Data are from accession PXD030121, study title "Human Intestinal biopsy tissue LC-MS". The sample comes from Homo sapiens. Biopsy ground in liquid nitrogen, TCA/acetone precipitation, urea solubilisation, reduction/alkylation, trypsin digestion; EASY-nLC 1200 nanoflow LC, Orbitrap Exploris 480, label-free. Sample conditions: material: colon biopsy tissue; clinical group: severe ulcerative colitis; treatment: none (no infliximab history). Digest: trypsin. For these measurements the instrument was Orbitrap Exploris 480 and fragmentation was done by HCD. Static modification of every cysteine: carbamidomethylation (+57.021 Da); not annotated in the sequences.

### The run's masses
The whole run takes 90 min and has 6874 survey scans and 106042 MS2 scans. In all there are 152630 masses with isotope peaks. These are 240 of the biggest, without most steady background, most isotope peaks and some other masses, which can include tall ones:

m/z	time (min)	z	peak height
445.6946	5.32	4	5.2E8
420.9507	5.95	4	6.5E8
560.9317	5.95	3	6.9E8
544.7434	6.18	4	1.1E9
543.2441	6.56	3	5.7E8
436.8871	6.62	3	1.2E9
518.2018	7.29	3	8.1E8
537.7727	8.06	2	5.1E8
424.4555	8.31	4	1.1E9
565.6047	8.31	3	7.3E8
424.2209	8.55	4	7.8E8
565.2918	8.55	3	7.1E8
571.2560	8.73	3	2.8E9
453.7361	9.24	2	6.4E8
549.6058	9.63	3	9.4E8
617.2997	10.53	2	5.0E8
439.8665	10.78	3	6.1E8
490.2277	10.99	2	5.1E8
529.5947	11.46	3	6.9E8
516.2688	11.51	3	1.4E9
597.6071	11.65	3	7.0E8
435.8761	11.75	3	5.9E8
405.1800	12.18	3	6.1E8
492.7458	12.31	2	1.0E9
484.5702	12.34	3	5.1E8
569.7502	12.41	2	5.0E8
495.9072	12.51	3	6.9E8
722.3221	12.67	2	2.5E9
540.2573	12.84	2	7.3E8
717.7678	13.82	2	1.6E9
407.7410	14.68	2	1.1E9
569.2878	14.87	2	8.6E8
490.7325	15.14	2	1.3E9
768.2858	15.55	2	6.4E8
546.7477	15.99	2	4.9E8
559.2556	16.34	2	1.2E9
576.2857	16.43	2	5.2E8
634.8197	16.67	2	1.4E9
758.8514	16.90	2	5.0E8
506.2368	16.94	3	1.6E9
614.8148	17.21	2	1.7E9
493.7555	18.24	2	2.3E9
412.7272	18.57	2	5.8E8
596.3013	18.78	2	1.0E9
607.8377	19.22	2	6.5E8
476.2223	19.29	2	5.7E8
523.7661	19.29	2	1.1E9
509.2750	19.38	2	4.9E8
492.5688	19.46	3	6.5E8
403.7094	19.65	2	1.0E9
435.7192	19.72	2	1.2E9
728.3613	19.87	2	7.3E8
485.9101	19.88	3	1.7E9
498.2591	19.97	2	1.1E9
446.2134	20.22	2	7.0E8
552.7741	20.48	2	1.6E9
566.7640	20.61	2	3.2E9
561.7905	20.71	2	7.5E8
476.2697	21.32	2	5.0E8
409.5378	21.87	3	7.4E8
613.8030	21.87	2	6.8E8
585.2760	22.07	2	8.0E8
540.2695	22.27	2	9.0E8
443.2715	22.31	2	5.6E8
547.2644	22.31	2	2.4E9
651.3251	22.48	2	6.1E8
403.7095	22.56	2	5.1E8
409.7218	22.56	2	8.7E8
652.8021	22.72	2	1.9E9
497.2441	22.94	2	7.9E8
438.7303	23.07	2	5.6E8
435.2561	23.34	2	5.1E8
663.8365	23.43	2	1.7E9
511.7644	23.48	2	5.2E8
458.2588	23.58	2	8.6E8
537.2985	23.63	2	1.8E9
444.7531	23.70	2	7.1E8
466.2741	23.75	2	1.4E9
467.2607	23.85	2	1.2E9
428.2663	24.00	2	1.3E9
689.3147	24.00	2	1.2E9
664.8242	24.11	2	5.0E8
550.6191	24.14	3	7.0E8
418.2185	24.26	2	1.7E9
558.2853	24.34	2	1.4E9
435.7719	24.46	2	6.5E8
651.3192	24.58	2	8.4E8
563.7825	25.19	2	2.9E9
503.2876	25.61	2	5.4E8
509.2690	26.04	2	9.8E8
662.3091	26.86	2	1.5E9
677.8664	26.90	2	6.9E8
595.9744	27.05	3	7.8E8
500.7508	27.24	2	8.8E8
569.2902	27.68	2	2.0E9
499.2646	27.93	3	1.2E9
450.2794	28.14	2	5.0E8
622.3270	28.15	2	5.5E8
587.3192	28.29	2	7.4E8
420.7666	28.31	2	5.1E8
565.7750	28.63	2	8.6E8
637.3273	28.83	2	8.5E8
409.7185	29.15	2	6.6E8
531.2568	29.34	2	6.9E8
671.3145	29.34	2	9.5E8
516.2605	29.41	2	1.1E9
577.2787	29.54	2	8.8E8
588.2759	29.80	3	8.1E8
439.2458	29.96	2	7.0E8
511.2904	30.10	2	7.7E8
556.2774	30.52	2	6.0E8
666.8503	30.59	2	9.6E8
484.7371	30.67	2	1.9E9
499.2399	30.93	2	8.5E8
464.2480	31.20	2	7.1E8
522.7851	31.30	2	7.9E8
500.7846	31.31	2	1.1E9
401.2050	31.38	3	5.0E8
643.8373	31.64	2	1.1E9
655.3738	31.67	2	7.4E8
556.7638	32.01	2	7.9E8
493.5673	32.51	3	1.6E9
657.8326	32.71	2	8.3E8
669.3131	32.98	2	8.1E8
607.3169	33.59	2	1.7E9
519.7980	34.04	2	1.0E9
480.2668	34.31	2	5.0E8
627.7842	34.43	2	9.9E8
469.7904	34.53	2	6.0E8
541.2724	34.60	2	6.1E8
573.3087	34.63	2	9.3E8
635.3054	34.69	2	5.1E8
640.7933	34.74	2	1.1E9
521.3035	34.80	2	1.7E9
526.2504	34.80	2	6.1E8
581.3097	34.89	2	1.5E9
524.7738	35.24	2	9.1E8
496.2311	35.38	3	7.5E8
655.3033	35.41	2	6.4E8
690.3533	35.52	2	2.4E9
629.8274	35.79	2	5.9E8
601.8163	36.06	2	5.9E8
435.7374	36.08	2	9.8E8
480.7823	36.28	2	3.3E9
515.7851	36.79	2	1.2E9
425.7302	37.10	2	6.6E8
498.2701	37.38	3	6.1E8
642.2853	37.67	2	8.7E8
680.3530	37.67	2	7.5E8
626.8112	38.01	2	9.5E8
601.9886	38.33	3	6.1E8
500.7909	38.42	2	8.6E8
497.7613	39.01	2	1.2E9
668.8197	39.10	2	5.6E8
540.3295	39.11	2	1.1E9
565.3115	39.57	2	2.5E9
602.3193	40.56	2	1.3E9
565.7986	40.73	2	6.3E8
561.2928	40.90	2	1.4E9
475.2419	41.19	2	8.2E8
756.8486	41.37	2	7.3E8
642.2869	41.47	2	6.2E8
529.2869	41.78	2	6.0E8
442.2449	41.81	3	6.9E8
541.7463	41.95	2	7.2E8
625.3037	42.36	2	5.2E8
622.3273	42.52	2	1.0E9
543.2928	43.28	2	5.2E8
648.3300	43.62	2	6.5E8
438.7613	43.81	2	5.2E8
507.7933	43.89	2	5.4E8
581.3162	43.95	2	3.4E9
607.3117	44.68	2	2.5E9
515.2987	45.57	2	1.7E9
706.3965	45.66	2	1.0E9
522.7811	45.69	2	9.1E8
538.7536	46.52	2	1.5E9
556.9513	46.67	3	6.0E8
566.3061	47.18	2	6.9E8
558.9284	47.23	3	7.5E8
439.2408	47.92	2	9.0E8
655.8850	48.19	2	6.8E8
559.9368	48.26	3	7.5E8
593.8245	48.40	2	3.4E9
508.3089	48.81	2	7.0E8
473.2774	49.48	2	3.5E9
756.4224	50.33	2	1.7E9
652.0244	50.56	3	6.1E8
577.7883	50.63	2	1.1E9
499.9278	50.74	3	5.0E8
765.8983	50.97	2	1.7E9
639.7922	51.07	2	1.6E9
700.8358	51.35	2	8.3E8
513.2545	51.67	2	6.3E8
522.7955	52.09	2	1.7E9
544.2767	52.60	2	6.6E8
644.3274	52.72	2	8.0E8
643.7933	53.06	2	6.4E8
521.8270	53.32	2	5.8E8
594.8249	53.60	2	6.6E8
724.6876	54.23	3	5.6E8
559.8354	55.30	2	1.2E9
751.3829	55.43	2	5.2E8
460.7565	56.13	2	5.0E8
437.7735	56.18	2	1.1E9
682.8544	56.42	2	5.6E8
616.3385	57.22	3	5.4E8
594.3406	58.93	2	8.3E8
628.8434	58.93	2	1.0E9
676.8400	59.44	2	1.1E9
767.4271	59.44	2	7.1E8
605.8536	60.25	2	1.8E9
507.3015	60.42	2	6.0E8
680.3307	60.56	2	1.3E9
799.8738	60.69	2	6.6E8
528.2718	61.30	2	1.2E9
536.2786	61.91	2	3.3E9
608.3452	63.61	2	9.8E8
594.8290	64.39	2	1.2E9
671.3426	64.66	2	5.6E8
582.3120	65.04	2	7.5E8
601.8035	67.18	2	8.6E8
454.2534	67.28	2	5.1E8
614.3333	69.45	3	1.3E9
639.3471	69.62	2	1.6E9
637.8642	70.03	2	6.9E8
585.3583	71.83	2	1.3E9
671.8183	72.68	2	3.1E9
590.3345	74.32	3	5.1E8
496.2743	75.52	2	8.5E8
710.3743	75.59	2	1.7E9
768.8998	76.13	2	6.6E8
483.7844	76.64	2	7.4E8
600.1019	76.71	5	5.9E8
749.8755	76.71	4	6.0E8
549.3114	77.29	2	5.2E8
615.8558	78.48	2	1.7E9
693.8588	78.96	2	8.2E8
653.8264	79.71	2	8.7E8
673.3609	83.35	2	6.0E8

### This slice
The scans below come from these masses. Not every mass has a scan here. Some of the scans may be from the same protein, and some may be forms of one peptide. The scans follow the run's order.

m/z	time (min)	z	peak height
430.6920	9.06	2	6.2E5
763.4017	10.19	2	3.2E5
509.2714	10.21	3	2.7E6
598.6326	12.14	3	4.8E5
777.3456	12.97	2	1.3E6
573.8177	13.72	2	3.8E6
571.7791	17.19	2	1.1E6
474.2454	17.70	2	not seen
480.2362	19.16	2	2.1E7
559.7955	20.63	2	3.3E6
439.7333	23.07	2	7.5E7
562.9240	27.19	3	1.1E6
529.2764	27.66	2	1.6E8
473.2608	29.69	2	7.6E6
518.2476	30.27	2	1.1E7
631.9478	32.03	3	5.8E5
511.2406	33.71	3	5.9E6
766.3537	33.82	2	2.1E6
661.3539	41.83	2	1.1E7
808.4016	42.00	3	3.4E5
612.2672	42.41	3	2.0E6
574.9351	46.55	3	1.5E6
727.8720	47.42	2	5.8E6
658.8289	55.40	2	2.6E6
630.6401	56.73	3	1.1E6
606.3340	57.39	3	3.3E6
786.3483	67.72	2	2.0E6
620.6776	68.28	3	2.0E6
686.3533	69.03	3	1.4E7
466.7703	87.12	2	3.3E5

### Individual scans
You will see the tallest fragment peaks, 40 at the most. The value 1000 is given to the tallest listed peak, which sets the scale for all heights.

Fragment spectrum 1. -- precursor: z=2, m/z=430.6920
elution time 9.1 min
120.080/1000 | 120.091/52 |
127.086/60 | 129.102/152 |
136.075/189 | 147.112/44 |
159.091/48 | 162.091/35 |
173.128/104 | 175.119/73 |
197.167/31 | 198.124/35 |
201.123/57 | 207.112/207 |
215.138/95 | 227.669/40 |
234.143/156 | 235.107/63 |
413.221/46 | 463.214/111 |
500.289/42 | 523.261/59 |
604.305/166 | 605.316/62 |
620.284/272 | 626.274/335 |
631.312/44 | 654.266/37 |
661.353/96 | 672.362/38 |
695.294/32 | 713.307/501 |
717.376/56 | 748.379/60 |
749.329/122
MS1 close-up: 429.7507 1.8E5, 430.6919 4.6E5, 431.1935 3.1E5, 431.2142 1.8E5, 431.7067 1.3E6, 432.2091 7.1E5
Interpretation: FSYNDSK [99%]
Protein: LIM domain only protein 7 (LMO7, Q8WWI1)
Peak assignments: 120.080 = imm F, 129.102 = y1-H2O, 136.075 = imm Y, 147.112 = y1, 207.112 = a2, 234.143 = y2, 235.107 = b2, 463.214 = y4, 626.274 = y5, 695.294 = y6-H2O, 713.307 = y6

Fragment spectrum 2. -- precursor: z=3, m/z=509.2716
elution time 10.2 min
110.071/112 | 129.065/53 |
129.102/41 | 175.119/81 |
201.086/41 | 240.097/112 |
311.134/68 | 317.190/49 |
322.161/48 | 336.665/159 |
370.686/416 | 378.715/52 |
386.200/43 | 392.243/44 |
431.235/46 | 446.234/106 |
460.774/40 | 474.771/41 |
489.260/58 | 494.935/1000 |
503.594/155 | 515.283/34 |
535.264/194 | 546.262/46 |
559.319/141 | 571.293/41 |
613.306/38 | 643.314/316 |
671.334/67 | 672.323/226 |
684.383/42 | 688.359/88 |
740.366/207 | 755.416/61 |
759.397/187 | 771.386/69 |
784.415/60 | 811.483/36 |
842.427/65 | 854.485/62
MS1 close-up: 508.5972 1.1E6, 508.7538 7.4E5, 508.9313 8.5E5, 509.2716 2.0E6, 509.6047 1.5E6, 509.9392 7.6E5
Interpretation: RNEK[Carbamyl]IAVHCTVR [85%]
Protein: Large ribosomal subunit protein uL5 (RPL11, P62913)
Peak assignments: 110.071 = imm H, 175.119 = y1, 336.665 = y5(2+), 386.200 = y6(2+), 503.594 = precursor-NH3(3+), 535.264 = y4, 571.293 = b4, 672.323 = y5, 684.383 = b5, 755.416 = b6, 771.386 = y6, 842.427 = y7, 854.485 = b7

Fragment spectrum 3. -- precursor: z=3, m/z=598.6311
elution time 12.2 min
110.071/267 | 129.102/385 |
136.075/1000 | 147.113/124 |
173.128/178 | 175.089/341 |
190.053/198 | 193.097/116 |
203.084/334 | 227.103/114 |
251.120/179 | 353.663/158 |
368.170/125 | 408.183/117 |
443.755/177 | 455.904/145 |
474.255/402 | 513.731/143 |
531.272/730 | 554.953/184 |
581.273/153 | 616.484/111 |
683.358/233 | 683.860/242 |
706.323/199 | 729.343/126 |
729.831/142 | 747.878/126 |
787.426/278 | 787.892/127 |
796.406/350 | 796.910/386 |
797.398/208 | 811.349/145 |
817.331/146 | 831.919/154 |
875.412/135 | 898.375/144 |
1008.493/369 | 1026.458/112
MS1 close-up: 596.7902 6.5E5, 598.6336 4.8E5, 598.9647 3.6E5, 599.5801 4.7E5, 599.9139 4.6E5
Interpretation: MAPEHLNDVNAKPTEK [99%]
Protein: Receptor-interacting serine/threonine-protein kinase 1 (RIPK1, Q13546)
Peak assignments: 110.071 = imm H, 129.102 = y1-H2O, 147.113 = y1, 175.089 = a2, 203.084 = b2, 443.755 = y8(2+), 474.255 = y4, 531.272 = y14(3+), 554.953 = y15(3+), 683.358 = y12(2+), 683.860 = y12(2+)+i, 747.878 = y13(2+), 787.426 = y7, 787.892 = y14-NH3(2+), 796.406 = y14(2+), 796.910 = y14(2+)+i, 831.919 = y15(2+)

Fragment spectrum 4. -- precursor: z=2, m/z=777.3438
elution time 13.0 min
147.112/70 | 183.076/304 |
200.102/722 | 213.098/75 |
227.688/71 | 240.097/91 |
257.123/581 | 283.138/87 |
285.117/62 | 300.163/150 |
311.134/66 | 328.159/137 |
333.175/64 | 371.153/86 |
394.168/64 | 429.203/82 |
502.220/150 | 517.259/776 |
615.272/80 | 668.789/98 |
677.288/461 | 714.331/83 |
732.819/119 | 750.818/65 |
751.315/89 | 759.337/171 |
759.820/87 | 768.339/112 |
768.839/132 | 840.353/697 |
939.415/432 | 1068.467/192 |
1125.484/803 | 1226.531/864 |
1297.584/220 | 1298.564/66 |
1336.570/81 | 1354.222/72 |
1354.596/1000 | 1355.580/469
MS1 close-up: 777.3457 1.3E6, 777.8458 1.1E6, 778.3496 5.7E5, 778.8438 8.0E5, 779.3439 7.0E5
Interpretation: AQGATGEVYCPSGEK [99%]
Protein: Probable E3 ubiquitin-protein ligase IRF2BPL (IRF2BPL, Q9H1B7)
Peak assignments: 147.112 = y1, 183.076 = b2-NH3, 200.102 = b2, 240.097 = b3-NH3, 257.123 = b3, 300.163 = a4, 311.134 = b4-NH3, 328.159 = b4, 333.175 = y3, 371.153 = int. PSGE, 429.203 = b5, 517.259 = y5, 615.272 = b7, 668.789 = y13-H2O(2+), 677.288 = y6, 714.331 = b8, 732.819 = y14-H2O(2+), 768.339 = precursor-H2O(2+), 768.839 = precursor-NH3(2+), 840.353 = y7, 939.415 = y8, 1068.467 = y9, 1125.484 = y10, 1226.531 = y11, 1336.570 = y13-H2O, 1354.596 = y13

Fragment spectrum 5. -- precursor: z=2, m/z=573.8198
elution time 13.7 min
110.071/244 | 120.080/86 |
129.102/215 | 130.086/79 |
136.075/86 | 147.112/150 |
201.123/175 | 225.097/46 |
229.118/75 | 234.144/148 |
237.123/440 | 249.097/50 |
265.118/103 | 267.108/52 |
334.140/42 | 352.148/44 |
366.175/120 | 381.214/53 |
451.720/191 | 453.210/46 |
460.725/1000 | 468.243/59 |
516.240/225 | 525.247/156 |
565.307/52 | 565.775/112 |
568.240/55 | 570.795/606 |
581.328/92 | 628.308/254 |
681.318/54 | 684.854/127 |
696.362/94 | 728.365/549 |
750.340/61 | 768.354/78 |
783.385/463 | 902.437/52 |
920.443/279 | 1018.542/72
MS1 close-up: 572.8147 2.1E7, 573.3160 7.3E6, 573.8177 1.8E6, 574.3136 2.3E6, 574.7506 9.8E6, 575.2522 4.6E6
Interpretation: KSQVTLDVEK [60%]
Protein: GRIP and coiled-coil domain-containing protein 1 (GCC1, Q96CN9), if the peptide is right
Peak assignments: 129.102 = y1-H2O, 130.086 = y1-NH3, 147.112 = y1, 565.307 = precursor-NH3(2+), 1018.542 = y9

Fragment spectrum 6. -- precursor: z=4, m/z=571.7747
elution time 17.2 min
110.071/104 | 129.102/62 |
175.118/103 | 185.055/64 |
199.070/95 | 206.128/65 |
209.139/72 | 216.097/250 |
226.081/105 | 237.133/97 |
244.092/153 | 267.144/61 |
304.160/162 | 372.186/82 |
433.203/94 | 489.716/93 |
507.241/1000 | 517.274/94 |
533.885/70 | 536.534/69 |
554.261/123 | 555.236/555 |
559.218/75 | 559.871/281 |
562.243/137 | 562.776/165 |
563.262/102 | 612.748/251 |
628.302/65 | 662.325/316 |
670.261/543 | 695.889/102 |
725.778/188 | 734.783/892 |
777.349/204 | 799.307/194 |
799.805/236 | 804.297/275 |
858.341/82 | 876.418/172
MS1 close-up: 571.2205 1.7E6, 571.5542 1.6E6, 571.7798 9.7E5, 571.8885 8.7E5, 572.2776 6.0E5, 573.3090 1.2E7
Interpretation: KFQGIK[Carbamyl]HECQANGPEDLNR [20%] / K[Carbamyl]FQGIKHECQANGPEDLNR [10%]
Protein: Destrin (DSTN, P60981), if the peptide is right
Peak assignments (first sequence): 110.071 = imm H, 175.118 = y1, 372.186 = y6(2+), 517.274 = y4, 628.302 = y5-H2O

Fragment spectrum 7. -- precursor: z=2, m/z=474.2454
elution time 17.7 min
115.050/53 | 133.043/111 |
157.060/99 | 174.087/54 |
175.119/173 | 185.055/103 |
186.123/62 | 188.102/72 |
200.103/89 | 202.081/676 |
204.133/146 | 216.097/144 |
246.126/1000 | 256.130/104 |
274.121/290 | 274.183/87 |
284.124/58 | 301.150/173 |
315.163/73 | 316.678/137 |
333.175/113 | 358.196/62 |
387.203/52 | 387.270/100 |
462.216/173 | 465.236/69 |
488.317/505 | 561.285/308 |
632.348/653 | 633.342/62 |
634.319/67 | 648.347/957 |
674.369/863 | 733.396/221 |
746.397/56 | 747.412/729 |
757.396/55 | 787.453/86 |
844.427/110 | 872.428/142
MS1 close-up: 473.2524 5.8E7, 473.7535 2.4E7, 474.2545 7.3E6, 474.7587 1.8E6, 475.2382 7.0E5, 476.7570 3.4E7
Interpretation: CIIVEEGK [99%]
Protein: Destrin (DSTN, P60981)
Peak assignments: 133.043 = a1, 186.123 = y2-H2O, 204.133 = y2, 246.126 = a2, 274.121 = b2, 315.163 = y3-H2O, 333.175 = y3, 387.203 = b3, 462.216 = y4, 465.236 = precursor-H2O(2+), 561.285 = y5, 674.369 = y6, 787.453 = y7

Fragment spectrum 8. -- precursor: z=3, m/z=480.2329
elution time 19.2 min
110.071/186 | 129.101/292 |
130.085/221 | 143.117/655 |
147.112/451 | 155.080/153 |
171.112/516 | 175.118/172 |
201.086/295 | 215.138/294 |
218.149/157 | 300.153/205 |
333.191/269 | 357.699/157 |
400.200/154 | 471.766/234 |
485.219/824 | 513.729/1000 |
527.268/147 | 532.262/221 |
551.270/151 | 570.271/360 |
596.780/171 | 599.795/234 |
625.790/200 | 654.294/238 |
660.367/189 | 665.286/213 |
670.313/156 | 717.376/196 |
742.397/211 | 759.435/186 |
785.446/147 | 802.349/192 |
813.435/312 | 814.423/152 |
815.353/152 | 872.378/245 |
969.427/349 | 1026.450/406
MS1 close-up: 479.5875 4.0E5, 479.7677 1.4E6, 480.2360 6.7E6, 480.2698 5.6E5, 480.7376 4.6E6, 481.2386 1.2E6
Interpretation: VAELGPGCQGHWK [99%]
Protein: Quinone oxidoreductase PIG3 (TP53I3, Q53FA7)
Peak assignments: 110.071 = imm H, 129.101 = y1-H2O, 130.085 = y1-NH3, 143.117 = a2, 147.112 = y1, 155.080 = int. GP, 171.112 = b2, 201.086 = int. AE, 300.153 = b3, 333.191 = y2, 485.219 = y8(2+), 513.729 = y9(2+), 527.268 = y4, 570.271 = y10(2+), 625.790 = y11-H2O(2+), 670.313 = y12(2+), 815.353 = y6, 872.378 = y7, 1026.450 = y9

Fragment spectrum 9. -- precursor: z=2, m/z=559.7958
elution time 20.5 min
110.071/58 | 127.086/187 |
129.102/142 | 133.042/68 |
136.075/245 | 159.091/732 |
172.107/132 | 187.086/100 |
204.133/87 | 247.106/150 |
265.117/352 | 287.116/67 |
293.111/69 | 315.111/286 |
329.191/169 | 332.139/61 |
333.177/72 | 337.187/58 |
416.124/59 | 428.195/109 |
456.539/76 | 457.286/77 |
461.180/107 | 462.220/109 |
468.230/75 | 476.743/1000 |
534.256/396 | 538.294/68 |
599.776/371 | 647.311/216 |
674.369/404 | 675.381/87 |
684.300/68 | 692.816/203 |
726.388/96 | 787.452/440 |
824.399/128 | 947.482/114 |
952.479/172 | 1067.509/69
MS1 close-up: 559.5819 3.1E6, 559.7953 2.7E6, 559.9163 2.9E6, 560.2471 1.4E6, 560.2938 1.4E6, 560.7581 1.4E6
Against scan 7, this peptide measures about 171.10 Da heavier. Recurring here: scan 7's y2, y3, y4, y6 and y7.
Interpretation: K[Carbamyl]CIIVEEGK [85%] / [Carbamyl]-KCIIVEEGK [5%]
Protein: Destrin (DSTN, P60981)
Peak assignments (first sequence): 129.102 = y1-H2O, 133.042 = imm C(cam), 204.133 = y2, 315.111 = b2-NH3, 329.191 = b5(2+), 332.139 = b2, 333.177 = y3, 428.195 = b3-NH3, 462.220 = y4, 674.369 = y6, 787.452 = y7, 947.482 = y8

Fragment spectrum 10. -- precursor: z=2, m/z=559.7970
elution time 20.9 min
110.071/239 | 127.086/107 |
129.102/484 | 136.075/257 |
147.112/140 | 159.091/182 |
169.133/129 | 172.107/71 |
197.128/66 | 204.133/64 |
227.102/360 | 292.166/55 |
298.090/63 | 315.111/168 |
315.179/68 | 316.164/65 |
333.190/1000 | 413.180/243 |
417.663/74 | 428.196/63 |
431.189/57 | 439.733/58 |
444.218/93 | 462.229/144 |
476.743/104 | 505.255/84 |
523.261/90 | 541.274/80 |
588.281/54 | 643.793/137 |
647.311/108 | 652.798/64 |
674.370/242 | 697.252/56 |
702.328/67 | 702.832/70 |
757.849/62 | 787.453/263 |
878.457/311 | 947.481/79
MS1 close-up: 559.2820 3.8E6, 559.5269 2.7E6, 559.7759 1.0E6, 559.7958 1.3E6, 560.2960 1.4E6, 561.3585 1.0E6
The same precursor as scan 9 and at about the same time. Shared peaks include that scan's y2, y6, y7 and y8.
Interpretation: K[Carbamyl]CIIVEEGK [60%] / [Carbamyl]-KCIIVEEGK [30%]
Protein: Destrin (DSTN, P60981)
Peak assignments (first sequence): 129.102 = y1-H2O, 147.112 = y1, 204.133 = y2, 315.111 = b2-NH3, 428.196 = b3-NH3, 541.274 = b4-NH3, 674.370 = y6, 787.453 = y7, 947.481 = y8

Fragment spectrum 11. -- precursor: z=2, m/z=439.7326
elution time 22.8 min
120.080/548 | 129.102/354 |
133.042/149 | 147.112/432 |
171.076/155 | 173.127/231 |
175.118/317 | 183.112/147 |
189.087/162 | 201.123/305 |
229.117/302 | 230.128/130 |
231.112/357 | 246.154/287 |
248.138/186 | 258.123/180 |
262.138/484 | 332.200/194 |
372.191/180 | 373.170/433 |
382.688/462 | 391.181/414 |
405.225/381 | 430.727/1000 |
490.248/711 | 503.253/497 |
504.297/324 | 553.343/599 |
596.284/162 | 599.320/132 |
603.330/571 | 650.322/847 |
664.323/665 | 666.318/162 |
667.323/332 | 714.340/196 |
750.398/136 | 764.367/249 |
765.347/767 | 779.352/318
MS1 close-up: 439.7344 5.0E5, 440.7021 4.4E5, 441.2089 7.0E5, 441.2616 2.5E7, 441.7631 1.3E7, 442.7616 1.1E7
Interpretation: QFLVEDK [99%]
Protein: Protein transport protein Sec24D (SEC24D, O94855)
Peak assignments: 120.080 = imm F, 129.102 = y1-H2O, 147.112 = y1, 248.138 = a2, 258.123 = b2-H2O, 262.138 = y2, 372.191 = b3-NH3, 373.170 = y3-H2O, 391.181 = y3, 430.727 = precursor-H2O(2+), 490.248 = y4, 599.320 = b5-H2O, 603.330 = y5, 714.340 = b6-H2O, 750.398 = y6

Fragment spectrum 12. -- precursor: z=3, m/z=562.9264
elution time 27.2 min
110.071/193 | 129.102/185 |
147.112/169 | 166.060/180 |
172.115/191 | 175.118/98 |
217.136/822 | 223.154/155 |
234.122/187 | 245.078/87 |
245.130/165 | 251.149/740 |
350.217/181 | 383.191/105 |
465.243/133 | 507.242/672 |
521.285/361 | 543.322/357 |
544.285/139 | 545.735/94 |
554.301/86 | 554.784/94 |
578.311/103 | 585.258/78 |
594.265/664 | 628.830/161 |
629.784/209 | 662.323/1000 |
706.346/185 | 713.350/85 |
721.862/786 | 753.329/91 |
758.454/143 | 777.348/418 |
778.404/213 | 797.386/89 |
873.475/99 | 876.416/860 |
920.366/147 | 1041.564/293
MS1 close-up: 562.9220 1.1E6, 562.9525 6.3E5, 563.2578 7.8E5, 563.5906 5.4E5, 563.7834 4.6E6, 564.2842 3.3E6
Interpretation: EDAIAPGISEHTCMR [90%]
Protein: V-set and immunoglobulin domain-containing protein 2 (VSIG2, Q96IQ7)
Peak assignments: 110.071 = imm H, 175.118 = y1, 245.078 = b2, 545.735 = y9(2+), 585.258 = y10-H2O(2+), 594.265 = y10(2+), 629.784 = y11(2+), 920.366 = y7
Further peaks fit a co-eluting peptide: LHVDPENFR/2 at m/z 563.78, with 251.149 = b2, 350.217 = b3, 465.243 = b4, 662.323 = y5, 777.348 = y6, 876.416 = y7

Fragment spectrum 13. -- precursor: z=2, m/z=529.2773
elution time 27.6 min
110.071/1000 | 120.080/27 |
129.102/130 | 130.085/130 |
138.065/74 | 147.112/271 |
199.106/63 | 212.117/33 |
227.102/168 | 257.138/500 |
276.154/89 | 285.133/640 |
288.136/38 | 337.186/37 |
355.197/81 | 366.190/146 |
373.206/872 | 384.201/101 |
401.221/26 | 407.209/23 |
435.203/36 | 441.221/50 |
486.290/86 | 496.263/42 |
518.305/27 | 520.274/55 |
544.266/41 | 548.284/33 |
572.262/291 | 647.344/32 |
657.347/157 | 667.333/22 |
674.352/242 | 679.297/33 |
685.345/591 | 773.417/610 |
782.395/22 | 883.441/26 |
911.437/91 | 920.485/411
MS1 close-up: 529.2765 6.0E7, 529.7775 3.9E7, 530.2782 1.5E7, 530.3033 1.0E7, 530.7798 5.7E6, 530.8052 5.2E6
Interpretation: HFVGMLPEK [99%]
Protein: Destrin (DSTN, P60981)
Peak assignments: 110.071 = imm H, 120.080 = imm F, 129.102 = y1-H2O, 130.085 = y1-NH3, 147.112 = y1, 199.106 = int. PE-CO, 227.102 = int. PE, 257.138 = a2, 276.154 = y2, 285.133 = b2, 288.136 = int. VGM, 355.197 = y3-H2O, 366.190 = b3-H2O, 373.206 = y3, 384.201 = b3, 401.221 = int. VGML, 435.203 = int. FVGM, 441.221 = b4, 486.290 = y4, 520.274 = precursor-H2O(2+), 544.266 = a5, 572.262 = b5, 657.347 = a6, 667.333 = b6-H2O, 674.352 = y6, 685.345 = b6, 773.417 = y7, 782.395 = b7, 883.441 = a8, 911.437 = b8, 920.485 = y8

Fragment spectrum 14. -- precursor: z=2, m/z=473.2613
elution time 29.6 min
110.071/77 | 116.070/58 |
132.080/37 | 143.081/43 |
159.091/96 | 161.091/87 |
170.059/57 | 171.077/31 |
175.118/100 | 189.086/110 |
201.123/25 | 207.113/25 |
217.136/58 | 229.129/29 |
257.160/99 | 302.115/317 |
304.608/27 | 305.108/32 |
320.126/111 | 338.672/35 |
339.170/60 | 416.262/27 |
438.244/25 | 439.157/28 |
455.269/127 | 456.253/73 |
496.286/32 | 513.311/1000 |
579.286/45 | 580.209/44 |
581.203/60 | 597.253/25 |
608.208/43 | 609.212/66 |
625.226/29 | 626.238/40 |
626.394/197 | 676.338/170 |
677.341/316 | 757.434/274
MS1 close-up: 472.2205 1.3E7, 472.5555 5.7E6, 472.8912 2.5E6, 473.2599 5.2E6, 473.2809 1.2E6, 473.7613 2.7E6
Interpretation: STMLPAAVR [99%]
Protein: Protein transport protein Sec24D (SEC24D, O94855)
Peak assignments: 143.081 = int. AA, 161.091 = a2, 171.077 = b2-H2O, 175.118 = y1, 189.086 = b2, 257.160 = y5(2+), 302.115 = b3-H2O, 320.126 = b3, 416.262 = y4, 496.286 = y5-NH3, 513.311 = y5, 626.394 = y6, 757.434 = y7

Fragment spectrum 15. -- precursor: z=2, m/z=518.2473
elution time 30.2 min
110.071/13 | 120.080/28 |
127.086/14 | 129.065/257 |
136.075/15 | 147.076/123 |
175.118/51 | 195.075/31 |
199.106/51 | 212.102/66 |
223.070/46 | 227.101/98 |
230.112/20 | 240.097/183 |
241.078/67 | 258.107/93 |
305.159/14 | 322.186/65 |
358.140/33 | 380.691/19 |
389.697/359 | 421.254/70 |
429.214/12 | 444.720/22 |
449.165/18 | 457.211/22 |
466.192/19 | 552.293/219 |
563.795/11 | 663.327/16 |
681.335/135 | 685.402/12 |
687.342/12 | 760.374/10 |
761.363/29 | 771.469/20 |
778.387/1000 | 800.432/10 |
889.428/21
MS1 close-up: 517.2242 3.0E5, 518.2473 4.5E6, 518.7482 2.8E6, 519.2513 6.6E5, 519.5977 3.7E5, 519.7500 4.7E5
Interpretation: EQPEMVFR [99%]
Protein: Protein transport protein Sec24D (SEC24D, O94855)
Peak assignments: 120.080 = imm F, 175.118 = y1, 199.106 = int. PE-CO, 227.101 = int. PE, 230.112 = a2, 240.097 = b2-H2O, 241.078 = b2-NH3, 258.107 = b2, 305.159 = y2-NH3, 322.186 = y2, 358.140 = int. PEM, 380.691 = y6-H2O(2+), 389.697 = y6(2+), 421.254 = y3, 444.720 = y7-H2O(2+), 457.211 = int. PEMV, 466.192 = b4-H2O, 552.293 = y4, 663.327 = y5-H2O, 681.335 = y5, 760.374 = y6-H2O, 761.363 = y6-NH3, 778.387 = y6

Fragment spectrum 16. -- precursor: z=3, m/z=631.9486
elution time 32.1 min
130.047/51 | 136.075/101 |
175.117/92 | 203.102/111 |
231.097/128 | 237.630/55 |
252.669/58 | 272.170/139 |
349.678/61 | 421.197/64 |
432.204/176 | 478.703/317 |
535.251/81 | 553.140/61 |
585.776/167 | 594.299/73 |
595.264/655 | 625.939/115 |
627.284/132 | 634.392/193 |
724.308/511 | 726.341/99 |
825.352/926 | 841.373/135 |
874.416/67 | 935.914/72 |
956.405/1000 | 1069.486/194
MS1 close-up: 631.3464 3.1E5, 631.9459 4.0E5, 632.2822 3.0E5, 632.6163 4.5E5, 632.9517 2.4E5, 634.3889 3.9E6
Interpretation: SGNRPDVDDITEYCPR [99%]
Protein: Receptor-interacting serine/threonine-protein kinase 1 (RIPK1, Q13546)
Peak assignments: 136.075 = imm Y, 175.117 = y1, 203.102 = int. TE-CO, 231.097 = int. TE, 272.170 = y2, 421.197 = b8(2+), 432.204 = y3, 478.703 = b9(2+), 535.251 = b10(2+), 585.776 = b11(2+), 595.264 = y4, 625.939 = precursor-H2O(3+), 627.284 = b6, 724.308 = y5, 726.341 = b7, 825.352 = y6, 841.373 = b8, 956.405 = b9, 1069.486 = b10

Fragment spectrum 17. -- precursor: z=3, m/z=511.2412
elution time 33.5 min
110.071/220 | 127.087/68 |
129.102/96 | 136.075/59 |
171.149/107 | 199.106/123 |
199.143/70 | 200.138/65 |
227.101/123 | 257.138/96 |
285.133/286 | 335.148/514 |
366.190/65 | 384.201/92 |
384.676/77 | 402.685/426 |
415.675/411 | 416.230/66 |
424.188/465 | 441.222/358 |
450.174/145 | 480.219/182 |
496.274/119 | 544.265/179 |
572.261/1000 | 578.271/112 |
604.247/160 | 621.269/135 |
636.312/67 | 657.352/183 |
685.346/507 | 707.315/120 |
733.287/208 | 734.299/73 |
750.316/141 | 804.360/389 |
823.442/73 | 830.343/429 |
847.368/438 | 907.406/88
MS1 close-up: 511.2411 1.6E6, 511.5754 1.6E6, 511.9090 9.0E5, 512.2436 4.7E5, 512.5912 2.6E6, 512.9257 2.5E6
Compared with scan 13, the neutral mass is about 474.16 Da heavier. The peaks in common include scan 13's b2, b3, b4, b5 and b6. Moved by the same mass: that scan's y1 to 621.269 (y4 here), y2 to 750.316 (y5 here), y3 to 847.368 (y6 here).
Interpretation: HFVGMLPEK[Carbamyl]DCR [90%]
Protein: Destrin (DSTN, P60981)
Peak assignments: 110.071 = imm H, 199.106 = int. PE-CO, 227.101 = int. PE, 257.138 = a2, 285.133 = b2, 335.148 = y2, 366.190 = b3-H2O, 384.201 = b3, 415.675 = y6-NH3(2+), 424.188 = y6(2+), 441.222 = b4, 450.174 = y3, 544.265 = a5, 572.261 = b5, 604.247 = y4-NH3, 621.269 = y4, 657.352 = a6, 685.346 = b6, 733.287 = y5-NH3, 750.316 = y5, 830.343 = y6-NH3, 847.368 = y6

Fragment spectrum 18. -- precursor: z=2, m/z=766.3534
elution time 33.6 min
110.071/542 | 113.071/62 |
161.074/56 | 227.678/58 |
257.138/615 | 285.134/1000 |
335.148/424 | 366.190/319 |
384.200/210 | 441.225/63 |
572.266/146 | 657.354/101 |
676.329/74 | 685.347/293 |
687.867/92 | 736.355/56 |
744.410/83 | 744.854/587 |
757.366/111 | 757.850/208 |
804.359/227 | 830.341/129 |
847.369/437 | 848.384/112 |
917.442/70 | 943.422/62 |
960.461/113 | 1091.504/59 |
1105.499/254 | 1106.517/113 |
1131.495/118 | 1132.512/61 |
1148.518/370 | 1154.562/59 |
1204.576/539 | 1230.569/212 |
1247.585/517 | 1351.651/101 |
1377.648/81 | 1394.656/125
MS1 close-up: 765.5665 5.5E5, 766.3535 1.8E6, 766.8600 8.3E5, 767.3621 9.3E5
The same neutral mass as scan 17, in a different charge state and at about the same time. The peaks in common include that scan's b2, b3, b4, b5, b6, y2 and y6.
Interpretation: HFVGMLPEK[Carbamyl]DCR [80%]
Protein: Destrin (DSTN, P60981), if the peptide is right
Peak assignments: 110.071 = imm H, 257.138 = a2, 285.134 = b2, 335.148 = y2, 366.190 = b3-H2O, 384.200 = b3, 441.225 = b4, 572.266 = b5, 657.354 = a6, 685.347 = b6, 757.366 = precursor-H2O(2+), 757.850 = precursor-NH3(2+), 830.341 = y6-NH3, 847.369 = y6, 943.422 = y7-NH3, 960.461 = y7, 1091.504 = y8, 1131.495 = y9-NH3, 1148.518 = y9, 1230.569 = y10-NH3, 1247.585 = y10, 1377.648 = y11-NH3, 1394.656 = y11

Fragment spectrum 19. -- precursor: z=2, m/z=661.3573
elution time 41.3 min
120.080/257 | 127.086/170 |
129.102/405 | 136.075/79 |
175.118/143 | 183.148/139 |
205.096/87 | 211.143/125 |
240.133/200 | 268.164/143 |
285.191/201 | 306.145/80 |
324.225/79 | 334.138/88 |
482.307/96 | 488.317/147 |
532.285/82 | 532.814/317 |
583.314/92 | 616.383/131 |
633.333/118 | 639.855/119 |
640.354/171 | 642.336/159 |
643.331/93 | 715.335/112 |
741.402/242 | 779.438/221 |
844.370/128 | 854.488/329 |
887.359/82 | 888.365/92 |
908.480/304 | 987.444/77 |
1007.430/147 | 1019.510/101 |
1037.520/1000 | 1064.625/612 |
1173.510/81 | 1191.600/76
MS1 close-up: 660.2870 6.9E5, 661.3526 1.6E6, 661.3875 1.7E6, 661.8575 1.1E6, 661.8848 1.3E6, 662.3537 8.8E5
Interpretation: LK[Carbamyl]EEYQSLIR [85%] / [Carbamyl]-LKEEYQSLIR [5%]
Protein: Ubiquitin-fold modifier-conjugating enzyme 1 (UFC1, Q9Y3C8)
Peak assignments (first sequence): 136.075 = imm Y, 175.118 = y1, 268.164 = b2-NH3, 285.191 = b2, 488.317 = y4, 779.438 = y6, 908.480 = y7, 1019.510 = y8-H2O, 1037.520 = y8, 1191.600 = y9-NH3

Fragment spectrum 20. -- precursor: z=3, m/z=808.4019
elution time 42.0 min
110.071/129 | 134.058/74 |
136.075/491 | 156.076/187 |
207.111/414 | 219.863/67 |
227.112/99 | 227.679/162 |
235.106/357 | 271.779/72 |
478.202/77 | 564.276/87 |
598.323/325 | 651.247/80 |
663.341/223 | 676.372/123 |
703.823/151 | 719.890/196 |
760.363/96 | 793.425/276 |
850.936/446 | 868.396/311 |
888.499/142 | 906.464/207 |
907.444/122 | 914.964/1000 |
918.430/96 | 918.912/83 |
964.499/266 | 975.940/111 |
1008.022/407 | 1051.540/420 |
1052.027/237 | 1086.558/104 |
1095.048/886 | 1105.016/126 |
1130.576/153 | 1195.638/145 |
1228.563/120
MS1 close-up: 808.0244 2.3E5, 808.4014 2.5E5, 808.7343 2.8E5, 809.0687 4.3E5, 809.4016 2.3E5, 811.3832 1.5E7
Interpretation: YASSSVQDFSRPPPQLVSTSNR [99%]
Protein: LIM domain only protein 7 (LMO7, Q8WWI1)
Peak assignments: 136.075 = imm Y, 207.111 = a2, 235.106 = b2, 564.276 = y5, 598.323 = y11(2+), 663.341 = y6, 676.372 = y12(2+), 719.890 = y13(2+), 760.363 = b14(2+), 793.425 = y14(2+), 850.936 = y15(2+), 906.464 = y16-NH3(2+), 914.964 = y16(2+), 964.499 = y17(2+), 1008.022 = y18(2+), 1051.540 = y19(2+), 1095.048 = y20(2+), 1130.576 = y21(2+), 1195.638 = y11, 1228.563 = b11

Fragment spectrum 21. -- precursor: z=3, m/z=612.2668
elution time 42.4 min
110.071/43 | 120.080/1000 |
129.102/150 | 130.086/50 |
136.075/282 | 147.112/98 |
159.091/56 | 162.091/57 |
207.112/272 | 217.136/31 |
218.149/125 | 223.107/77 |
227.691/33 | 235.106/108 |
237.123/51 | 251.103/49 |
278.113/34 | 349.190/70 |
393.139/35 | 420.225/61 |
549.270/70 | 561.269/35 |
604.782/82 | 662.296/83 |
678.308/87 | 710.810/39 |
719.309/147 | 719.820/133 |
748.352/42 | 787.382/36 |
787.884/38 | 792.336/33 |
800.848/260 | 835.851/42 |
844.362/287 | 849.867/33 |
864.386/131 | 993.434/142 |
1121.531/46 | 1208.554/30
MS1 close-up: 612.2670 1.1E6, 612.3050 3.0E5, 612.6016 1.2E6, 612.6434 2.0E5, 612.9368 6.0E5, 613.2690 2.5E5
Relative to scan 1, the neutral mass is about 974.41 Da heavier. Shared peaks include that scan's b2 and y1. Shifted by that mass: that scan's y2 to 1208.554 (y10 here).
Interpretation: FSYNDSKEWEEAMAK [99%]
Protein: LIM domain only protein 7 (LMO7, Q8WWI1)
Peak assignments: 120.080 = imm F, 129.102 = y1-H2O, 130.086 = y1-NH3, 136.075 = imm Y, 147.112 = y1, 159.091 = imm W, 207.112 = a2, 218.149 = y2, 223.107 = int. SY-CO, 235.106 = b2, 251.103 = int. SY, 278.113 = int. YN, 349.190 = y3, 393.139 = int. YND, 420.225 = y4, 549.270 = y5, 561.269 = y9(2+), 604.782 = y10(2+), 662.296 = y11(2+), 678.308 = y6, 710.810 = y12-NH3(2+), 719.309 = y12(2+), 792.336 = y13-NH3(2+), 800.848 = y13(2+), 835.851 = b14-H2O(2+), 844.362 = y14(2+), 864.386 = y7, 993.434 = y8, 1121.531 = y9, 1208.554 = y10

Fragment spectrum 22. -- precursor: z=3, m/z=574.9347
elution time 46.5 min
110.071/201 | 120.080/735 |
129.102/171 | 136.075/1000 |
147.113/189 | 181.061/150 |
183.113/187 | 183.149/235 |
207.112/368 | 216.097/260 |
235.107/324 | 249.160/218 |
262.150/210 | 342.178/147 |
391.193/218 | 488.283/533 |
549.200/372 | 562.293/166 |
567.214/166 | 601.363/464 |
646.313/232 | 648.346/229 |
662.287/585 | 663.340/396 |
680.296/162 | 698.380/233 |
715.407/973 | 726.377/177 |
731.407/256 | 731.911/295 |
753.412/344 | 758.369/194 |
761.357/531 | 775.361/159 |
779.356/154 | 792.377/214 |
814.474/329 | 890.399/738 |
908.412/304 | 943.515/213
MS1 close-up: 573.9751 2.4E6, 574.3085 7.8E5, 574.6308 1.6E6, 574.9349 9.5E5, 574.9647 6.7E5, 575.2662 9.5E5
Interpretation: YALYDASFETK[Carbamyl]ESR [40%]
Protein: Destrin (DSTN, P60981), if the peptide is right
Peak assignments: 120.080 = imm F, 136.075 = imm Y, 207.112 = a2, 235.107 = b2, 262.150 = y2, 391.193 = y3, 562.293 = y4, 646.313 = y5-NH3, 663.340 = y5, 775.361 = y6-NH3, 792.377 = y6

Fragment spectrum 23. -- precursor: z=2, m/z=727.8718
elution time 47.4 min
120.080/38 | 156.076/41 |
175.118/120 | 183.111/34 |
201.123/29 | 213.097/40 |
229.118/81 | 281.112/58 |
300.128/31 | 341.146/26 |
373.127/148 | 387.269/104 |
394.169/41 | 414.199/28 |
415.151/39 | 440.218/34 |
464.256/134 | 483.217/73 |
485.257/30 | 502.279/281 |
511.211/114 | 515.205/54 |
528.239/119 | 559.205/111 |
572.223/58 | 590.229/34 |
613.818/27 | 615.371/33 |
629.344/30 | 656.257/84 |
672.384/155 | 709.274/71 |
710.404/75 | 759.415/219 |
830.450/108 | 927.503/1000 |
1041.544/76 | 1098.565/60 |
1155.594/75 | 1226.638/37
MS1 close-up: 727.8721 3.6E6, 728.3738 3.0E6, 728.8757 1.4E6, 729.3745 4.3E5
Interpretation: LDAGGNPASGLPMVR [99%]
Protein: Rho guanine nucleotide exchange factor 16 (ARHGEF16, Q5VV41)
Peak assignments: 175.118 = y1, 201.123 = a2, 229.118 = b2, 300.128 = int. AGGN, 414.199 = b5, 464.256 = y9(2+), 485.257 = y4-NH3, 502.279 = y4, 511.211 = b6-NH3, 528.239 = b6, 613.818 = y13(2+), 672.384 = y6, 759.415 = y7, 830.450 = y8, 927.503 = y9, 1041.544 = y10, 1098.565 = y11, 1155.594 = y12, 1226.638 = y13

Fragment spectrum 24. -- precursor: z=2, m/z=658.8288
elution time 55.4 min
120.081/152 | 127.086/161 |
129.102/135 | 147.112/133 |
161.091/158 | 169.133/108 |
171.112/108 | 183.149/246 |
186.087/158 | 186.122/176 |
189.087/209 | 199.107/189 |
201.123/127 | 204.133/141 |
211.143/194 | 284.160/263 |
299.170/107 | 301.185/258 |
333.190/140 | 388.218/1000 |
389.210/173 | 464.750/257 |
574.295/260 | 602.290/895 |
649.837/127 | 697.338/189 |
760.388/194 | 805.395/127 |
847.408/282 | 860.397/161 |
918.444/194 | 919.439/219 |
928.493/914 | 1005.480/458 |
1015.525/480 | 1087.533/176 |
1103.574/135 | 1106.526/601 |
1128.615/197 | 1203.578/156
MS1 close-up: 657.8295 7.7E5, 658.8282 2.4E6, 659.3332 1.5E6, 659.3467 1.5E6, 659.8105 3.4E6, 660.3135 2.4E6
Interpretation: LPTSASWWPSGK [90%]
Protein: GRIP and coiled-coil domain-containing protein 1 (GCC1, Q96CN9)
Peak assignments: 129.102 = y1-H2O, 147.112 = y1, 161.091 = int. TS-CO, 171.112 = int. PT-CO, 183.149 = a2, 186.122 = y2-H2O, 189.087 = int. TS, 199.107 = int. PT, 204.133 = y2, 211.143 = b2, 388.218 = y4, 574.295 = y5, 602.290 = y11(2+), 649.837 = precursor-H2O(2+), 847.408 = y7, 918.444 = y8, 1005.480 = y9, 1106.526 = y10, 1203.578 = y11

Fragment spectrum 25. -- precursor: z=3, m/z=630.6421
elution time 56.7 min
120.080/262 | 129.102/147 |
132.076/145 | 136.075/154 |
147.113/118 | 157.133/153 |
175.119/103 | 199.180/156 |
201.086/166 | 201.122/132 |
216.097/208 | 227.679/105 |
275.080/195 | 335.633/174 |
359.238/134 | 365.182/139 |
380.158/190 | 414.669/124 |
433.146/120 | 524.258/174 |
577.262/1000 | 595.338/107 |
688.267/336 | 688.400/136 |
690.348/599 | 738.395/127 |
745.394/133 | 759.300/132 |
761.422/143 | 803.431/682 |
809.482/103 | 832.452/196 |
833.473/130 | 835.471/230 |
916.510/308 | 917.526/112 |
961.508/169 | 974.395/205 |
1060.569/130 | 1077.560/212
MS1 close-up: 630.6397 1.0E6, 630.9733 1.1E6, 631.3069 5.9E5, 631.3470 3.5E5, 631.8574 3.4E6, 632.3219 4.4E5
Interpretation: NCASPSAASQLILPDSMK [99%]
Protein: Protein transport protein Sec24D (SEC24D, O94855)
Peak assignments: 129.102 = y1-H2O, 147.113 = y1, 216.097 = int. SQ, 275.080 = b2, 365.182 = y3, 433.146 = b4, 577.262 = y5, 688.267 = b7, 690.348 = y6, 759.300 = b8, 803.431 = y7, 916.510 = y8, 974.395 = b10

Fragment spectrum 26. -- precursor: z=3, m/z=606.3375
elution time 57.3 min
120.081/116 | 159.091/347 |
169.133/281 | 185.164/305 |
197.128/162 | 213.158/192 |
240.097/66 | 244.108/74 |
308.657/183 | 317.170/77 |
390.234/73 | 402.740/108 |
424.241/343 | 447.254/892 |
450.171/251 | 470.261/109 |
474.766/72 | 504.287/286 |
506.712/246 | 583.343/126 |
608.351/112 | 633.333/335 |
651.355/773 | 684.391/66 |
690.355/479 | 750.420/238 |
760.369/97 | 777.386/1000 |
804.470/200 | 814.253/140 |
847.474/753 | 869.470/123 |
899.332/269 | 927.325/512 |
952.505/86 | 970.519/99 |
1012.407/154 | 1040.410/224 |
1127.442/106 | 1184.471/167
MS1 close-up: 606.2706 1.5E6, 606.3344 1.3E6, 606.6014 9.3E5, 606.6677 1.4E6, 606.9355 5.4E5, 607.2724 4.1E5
Interpretation: VLEQLTGQTPVFSK[Carbamyl]AR [90%]
Protein: Large ribosomal subunit protein uL5 (RPL11, P62913)
Peak assignments: 120.081 = imm F, 185.164 = a2, 213.158 = b2, 424.241 = y7(2+), 470.261 = b4, 474.766 = y8(2+), 504.287 = y4, 583.343 = b5, 651.355 = y5, 684.391 = b6, 750.420 = y6, 847.474 = y7, 869.470 = b8, 952.505 = b9-H2O, 970.519 = b9

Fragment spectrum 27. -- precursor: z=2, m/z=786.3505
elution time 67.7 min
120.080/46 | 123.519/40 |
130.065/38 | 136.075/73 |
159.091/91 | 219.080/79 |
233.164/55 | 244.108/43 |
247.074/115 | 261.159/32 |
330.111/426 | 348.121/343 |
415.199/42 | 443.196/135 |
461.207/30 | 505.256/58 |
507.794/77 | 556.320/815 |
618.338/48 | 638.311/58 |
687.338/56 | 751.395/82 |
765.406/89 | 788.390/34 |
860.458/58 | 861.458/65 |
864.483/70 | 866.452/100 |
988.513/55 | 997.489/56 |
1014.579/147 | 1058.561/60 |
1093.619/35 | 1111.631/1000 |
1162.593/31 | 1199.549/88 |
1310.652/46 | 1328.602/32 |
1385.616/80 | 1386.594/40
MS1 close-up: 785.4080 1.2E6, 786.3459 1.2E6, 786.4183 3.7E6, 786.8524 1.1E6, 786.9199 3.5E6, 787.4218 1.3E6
Interpretation: WGESDMTFICVAR [99%]
Protein: SLAM family member 7 (SLAMF7, Q9NQ25)
Peak assignments: 120.080 = imm F, 159.091 = imm W, 244.108 = b2, 505.256 = y4, 618.338 = y5, 765.406 = y6, 866.452 = y7, 997.489 = y8, 1199.549 = y10, 1328.602 = y11, 1385.616 = y12

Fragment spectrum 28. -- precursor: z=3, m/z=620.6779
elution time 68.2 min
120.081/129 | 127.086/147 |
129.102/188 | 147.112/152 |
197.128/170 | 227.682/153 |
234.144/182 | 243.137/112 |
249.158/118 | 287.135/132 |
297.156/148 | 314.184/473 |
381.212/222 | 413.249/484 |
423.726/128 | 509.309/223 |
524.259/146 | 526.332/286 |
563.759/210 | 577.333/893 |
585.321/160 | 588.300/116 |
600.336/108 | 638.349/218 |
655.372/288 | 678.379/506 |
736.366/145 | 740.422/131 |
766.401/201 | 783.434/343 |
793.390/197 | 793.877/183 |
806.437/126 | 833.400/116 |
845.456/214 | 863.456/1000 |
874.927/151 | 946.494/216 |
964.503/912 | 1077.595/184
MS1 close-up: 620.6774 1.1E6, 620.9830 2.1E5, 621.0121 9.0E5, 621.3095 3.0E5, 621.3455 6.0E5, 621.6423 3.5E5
Interpretation: AAK[Carbamyl]VLEQLTGQTPVFSK [70%] / [Carbamyl]-AAKVLEQLTGQTPVFSK [20%]
Protein: Large ribosomal subunit protein uL5 (RPL11, P62913)
Peak assignments (first sequence): 120.081 = imm F, 129.102 = y1-H2O, 147.112 = y1, 197.128 = int. PV, 234.144 = y2, 287.135 = int. TGQ, 297.156 = b3-NH3, 314.184 = b3, 381.212 = y3, 413.249 = b4, 509.309 = b5-NH3, 526.332 = b5, 577.333 = y5, 638.349 = b6-NH3, 655.372 = b6, 678.379 = y6, 766.401 = b7-NH3, 783.434 = b7, 806.437 = y7, 845.456 = y8-H2O, 863.456 = y8, 946.494 = y9-H2O, 964.503 = y9, 1077.595 = y10

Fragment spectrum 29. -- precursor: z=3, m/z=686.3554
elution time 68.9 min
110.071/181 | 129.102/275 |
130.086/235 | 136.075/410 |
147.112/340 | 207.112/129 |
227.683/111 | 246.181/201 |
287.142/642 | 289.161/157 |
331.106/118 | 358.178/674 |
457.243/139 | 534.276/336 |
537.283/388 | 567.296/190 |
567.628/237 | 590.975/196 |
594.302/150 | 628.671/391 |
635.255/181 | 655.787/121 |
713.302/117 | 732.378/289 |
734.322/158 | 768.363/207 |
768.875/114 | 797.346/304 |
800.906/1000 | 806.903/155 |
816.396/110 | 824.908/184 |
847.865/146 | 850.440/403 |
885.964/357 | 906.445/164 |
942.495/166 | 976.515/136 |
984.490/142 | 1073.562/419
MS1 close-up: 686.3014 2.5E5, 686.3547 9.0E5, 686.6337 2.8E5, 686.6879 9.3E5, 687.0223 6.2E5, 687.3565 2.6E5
Interpretation: [Acetyl]-MLAVHFDKPGGPENLYVK [99%]
Protein: Quinone oxidoreductase PIG3 (TP53I3, Q53FA7)
Peak assignments: 110.071 = imm H, 129.102 = y1-H2O, 130.086 = y1-NH3, 136.075 = imm Y, 147.112 = y1, 246.181 = y2, 287.142 = b2, 358.178 = b3, 457.243 = b4, 537.283 = y10(2+), 567.296 = y15(3+), 567.628 = y15(3+)+i, 590.975 = y16(3+), 594.302 = b5, 628.671 = y17(3+), 732.378 = y13(2+), 768.363 = b14(2+), 800.906 = y14(2+), 816.396 = b15-NH3(2+), 824.908 = b15(2+), 850.440 = y15(2+), 885.964 = y16(2+), 906.445 = b16(2+), 942.495 = y17(2+), 976.515 = y9, 984.490 = b8, 1073.562 = y10

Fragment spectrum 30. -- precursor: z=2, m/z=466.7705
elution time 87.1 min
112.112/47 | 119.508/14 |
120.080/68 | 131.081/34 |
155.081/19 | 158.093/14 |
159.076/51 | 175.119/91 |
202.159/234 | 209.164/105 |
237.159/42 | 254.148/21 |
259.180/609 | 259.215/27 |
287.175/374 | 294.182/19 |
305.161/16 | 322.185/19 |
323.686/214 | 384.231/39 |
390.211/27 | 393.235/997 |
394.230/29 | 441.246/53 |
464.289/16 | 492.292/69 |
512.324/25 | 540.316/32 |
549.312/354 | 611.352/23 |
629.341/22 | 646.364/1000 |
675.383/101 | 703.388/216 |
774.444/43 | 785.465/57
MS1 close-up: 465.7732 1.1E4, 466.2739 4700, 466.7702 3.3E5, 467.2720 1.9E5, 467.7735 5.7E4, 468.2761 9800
Interpretation: ASKPKM[Oxidation]VR [85%]
Protein: Probable E3 ubiquitin-protein ligase IRF2BPL (IRF2BPL, Q9H1B7)
Peak assignments: 131.081 = a2, 158.093 = y1-NH3, 159.076 = b2, 175.119 = y1, 259.180 = a3, 287.175 = b3, 323.686 = y5(2+), 384.231 = b4, 512.324 = b5, 549.312 = y4, 629.341 = y5-NH3, 646.364 = y5

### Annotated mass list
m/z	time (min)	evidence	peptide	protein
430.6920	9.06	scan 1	FSYNDSK	LMO7
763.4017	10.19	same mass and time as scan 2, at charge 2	RNEK[Carbamyl]IAVHCTVR	RPL11
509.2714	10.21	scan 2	RNEK[Carbamyl]IAVHCTVR	RPL11
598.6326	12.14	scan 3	MAPEHLNDVNAKPTEK	RIPK1
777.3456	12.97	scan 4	AQGATGEVYCPSGEK	IRF2BPL
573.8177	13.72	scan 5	KSQVTLDVEK (uncertain)	GCC1, if the peptide is right
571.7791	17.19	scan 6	KFQGIK[Carbamyl]HECQANGPEDLNR (only a guess)	DSTN, if the peptide is right
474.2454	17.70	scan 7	CIIVEEGK	DSTN
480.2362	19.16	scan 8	VAELGPGCQGHWK	TP53I3
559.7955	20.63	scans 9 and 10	K[Carbamyl]CIIVEEGK (site uncertain)	DSTN
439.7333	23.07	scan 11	QFLVEDK	SEC24D
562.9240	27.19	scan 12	EDAIAPGISEHTCMR	VSIG2
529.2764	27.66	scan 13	HFVGMLPEK	DSTN
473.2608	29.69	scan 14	STMLPAAVR	SEC24D
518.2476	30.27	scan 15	EQPEMVFR	SEC24D
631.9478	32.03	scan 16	SGNRPDVDDITEYCPR	RIPK1
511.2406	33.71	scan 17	HFVGMLPEK[Carbamyl]DCR	DSTN
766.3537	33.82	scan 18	HFVGMLPEK[Carbamyl]DCR (uncertain)	DSTN, if the peptide is right
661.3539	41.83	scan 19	LK[Carbamyl]EEYQSLIR (site uncertain)	UFC1
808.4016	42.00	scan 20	YASSSVQDFSRPPPQLVSTSNR	LMO7
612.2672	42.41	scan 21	FSYNDSKEWEEAMAK	LMO7
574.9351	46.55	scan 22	YALYDASFETK[Carbamyl]ESR (only a guess)	DSTN, if the peptide is right
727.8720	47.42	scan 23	LDAGGNPASGLPMVR	ARHGEF16
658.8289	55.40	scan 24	LPTSASWWPSGK	GCC1
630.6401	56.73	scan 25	NCASPSAASQLILPDSMK	SEC24D
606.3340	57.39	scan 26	VLEQLTGQTPVFSK[Carbamyl]AR	RPL11
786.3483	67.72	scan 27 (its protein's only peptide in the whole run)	WGESDMTFICVAR	SLAMF7 (rests on one peptide)
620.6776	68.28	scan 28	AAK[Carbamyl]VLEQLTGQTPVFSK (site uncertain)	RPL11
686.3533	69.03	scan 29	[Acetyl]-MLAVHFDKPGGPENLYVK	TP53I3
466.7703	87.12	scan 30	ASKPKM[Oxidation]VR	IRF2BPL

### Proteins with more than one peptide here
- Scans 1, 20 and 21: 3 peptides of LIM domain only protein 7 (LMO7, Q8WWI1). These scans cover residues 1096-1110 and 1535-1556 of its 1683 residues.
- Scans 2, 26 and 28: 3 peptides of Large ribosomal subunit protein uL5 (RPL11, P62913). These scans cover residues 36-54 and 64-75 of its 178 residues.
- Scans 3 and 16: 2 peptides of Receptor-interacting serine/threonine-protein kinase 1 (RIPK1, Q13546). These scans cover residues 193-208 and 243-258 of its 671 residues.
- Scans 4 and 30: 2 peptides of Probable E3 ubiquitin-protein ligase IRF2BPL (IRF2BPL, Q9H1B7). These scans cover residues 369-376 and 749-763 of its 796 residues.
- Scans 7, 9, 10, 13 and 17: 4 peptides of Destrin (DSTN, P60981). These scans cover residues 45-53 and 70-81 of its 165 residues. Scans 6, 18 and 22 may belong here too.
- Scans 8 and 29: 2 peptides of Quinone oxidoreductase PIG3 (TP53I3, Q53FA7). These scans cover residues 1-18 and 69-81 of its 332 residues.
- Scans 11, 14, 15 and 25: 4 peptides of Protein transport protein Sec24D (SEC24D, O94855). These scans cover residues 823-840, 899-907 and 994-1008 of its 1032 residues.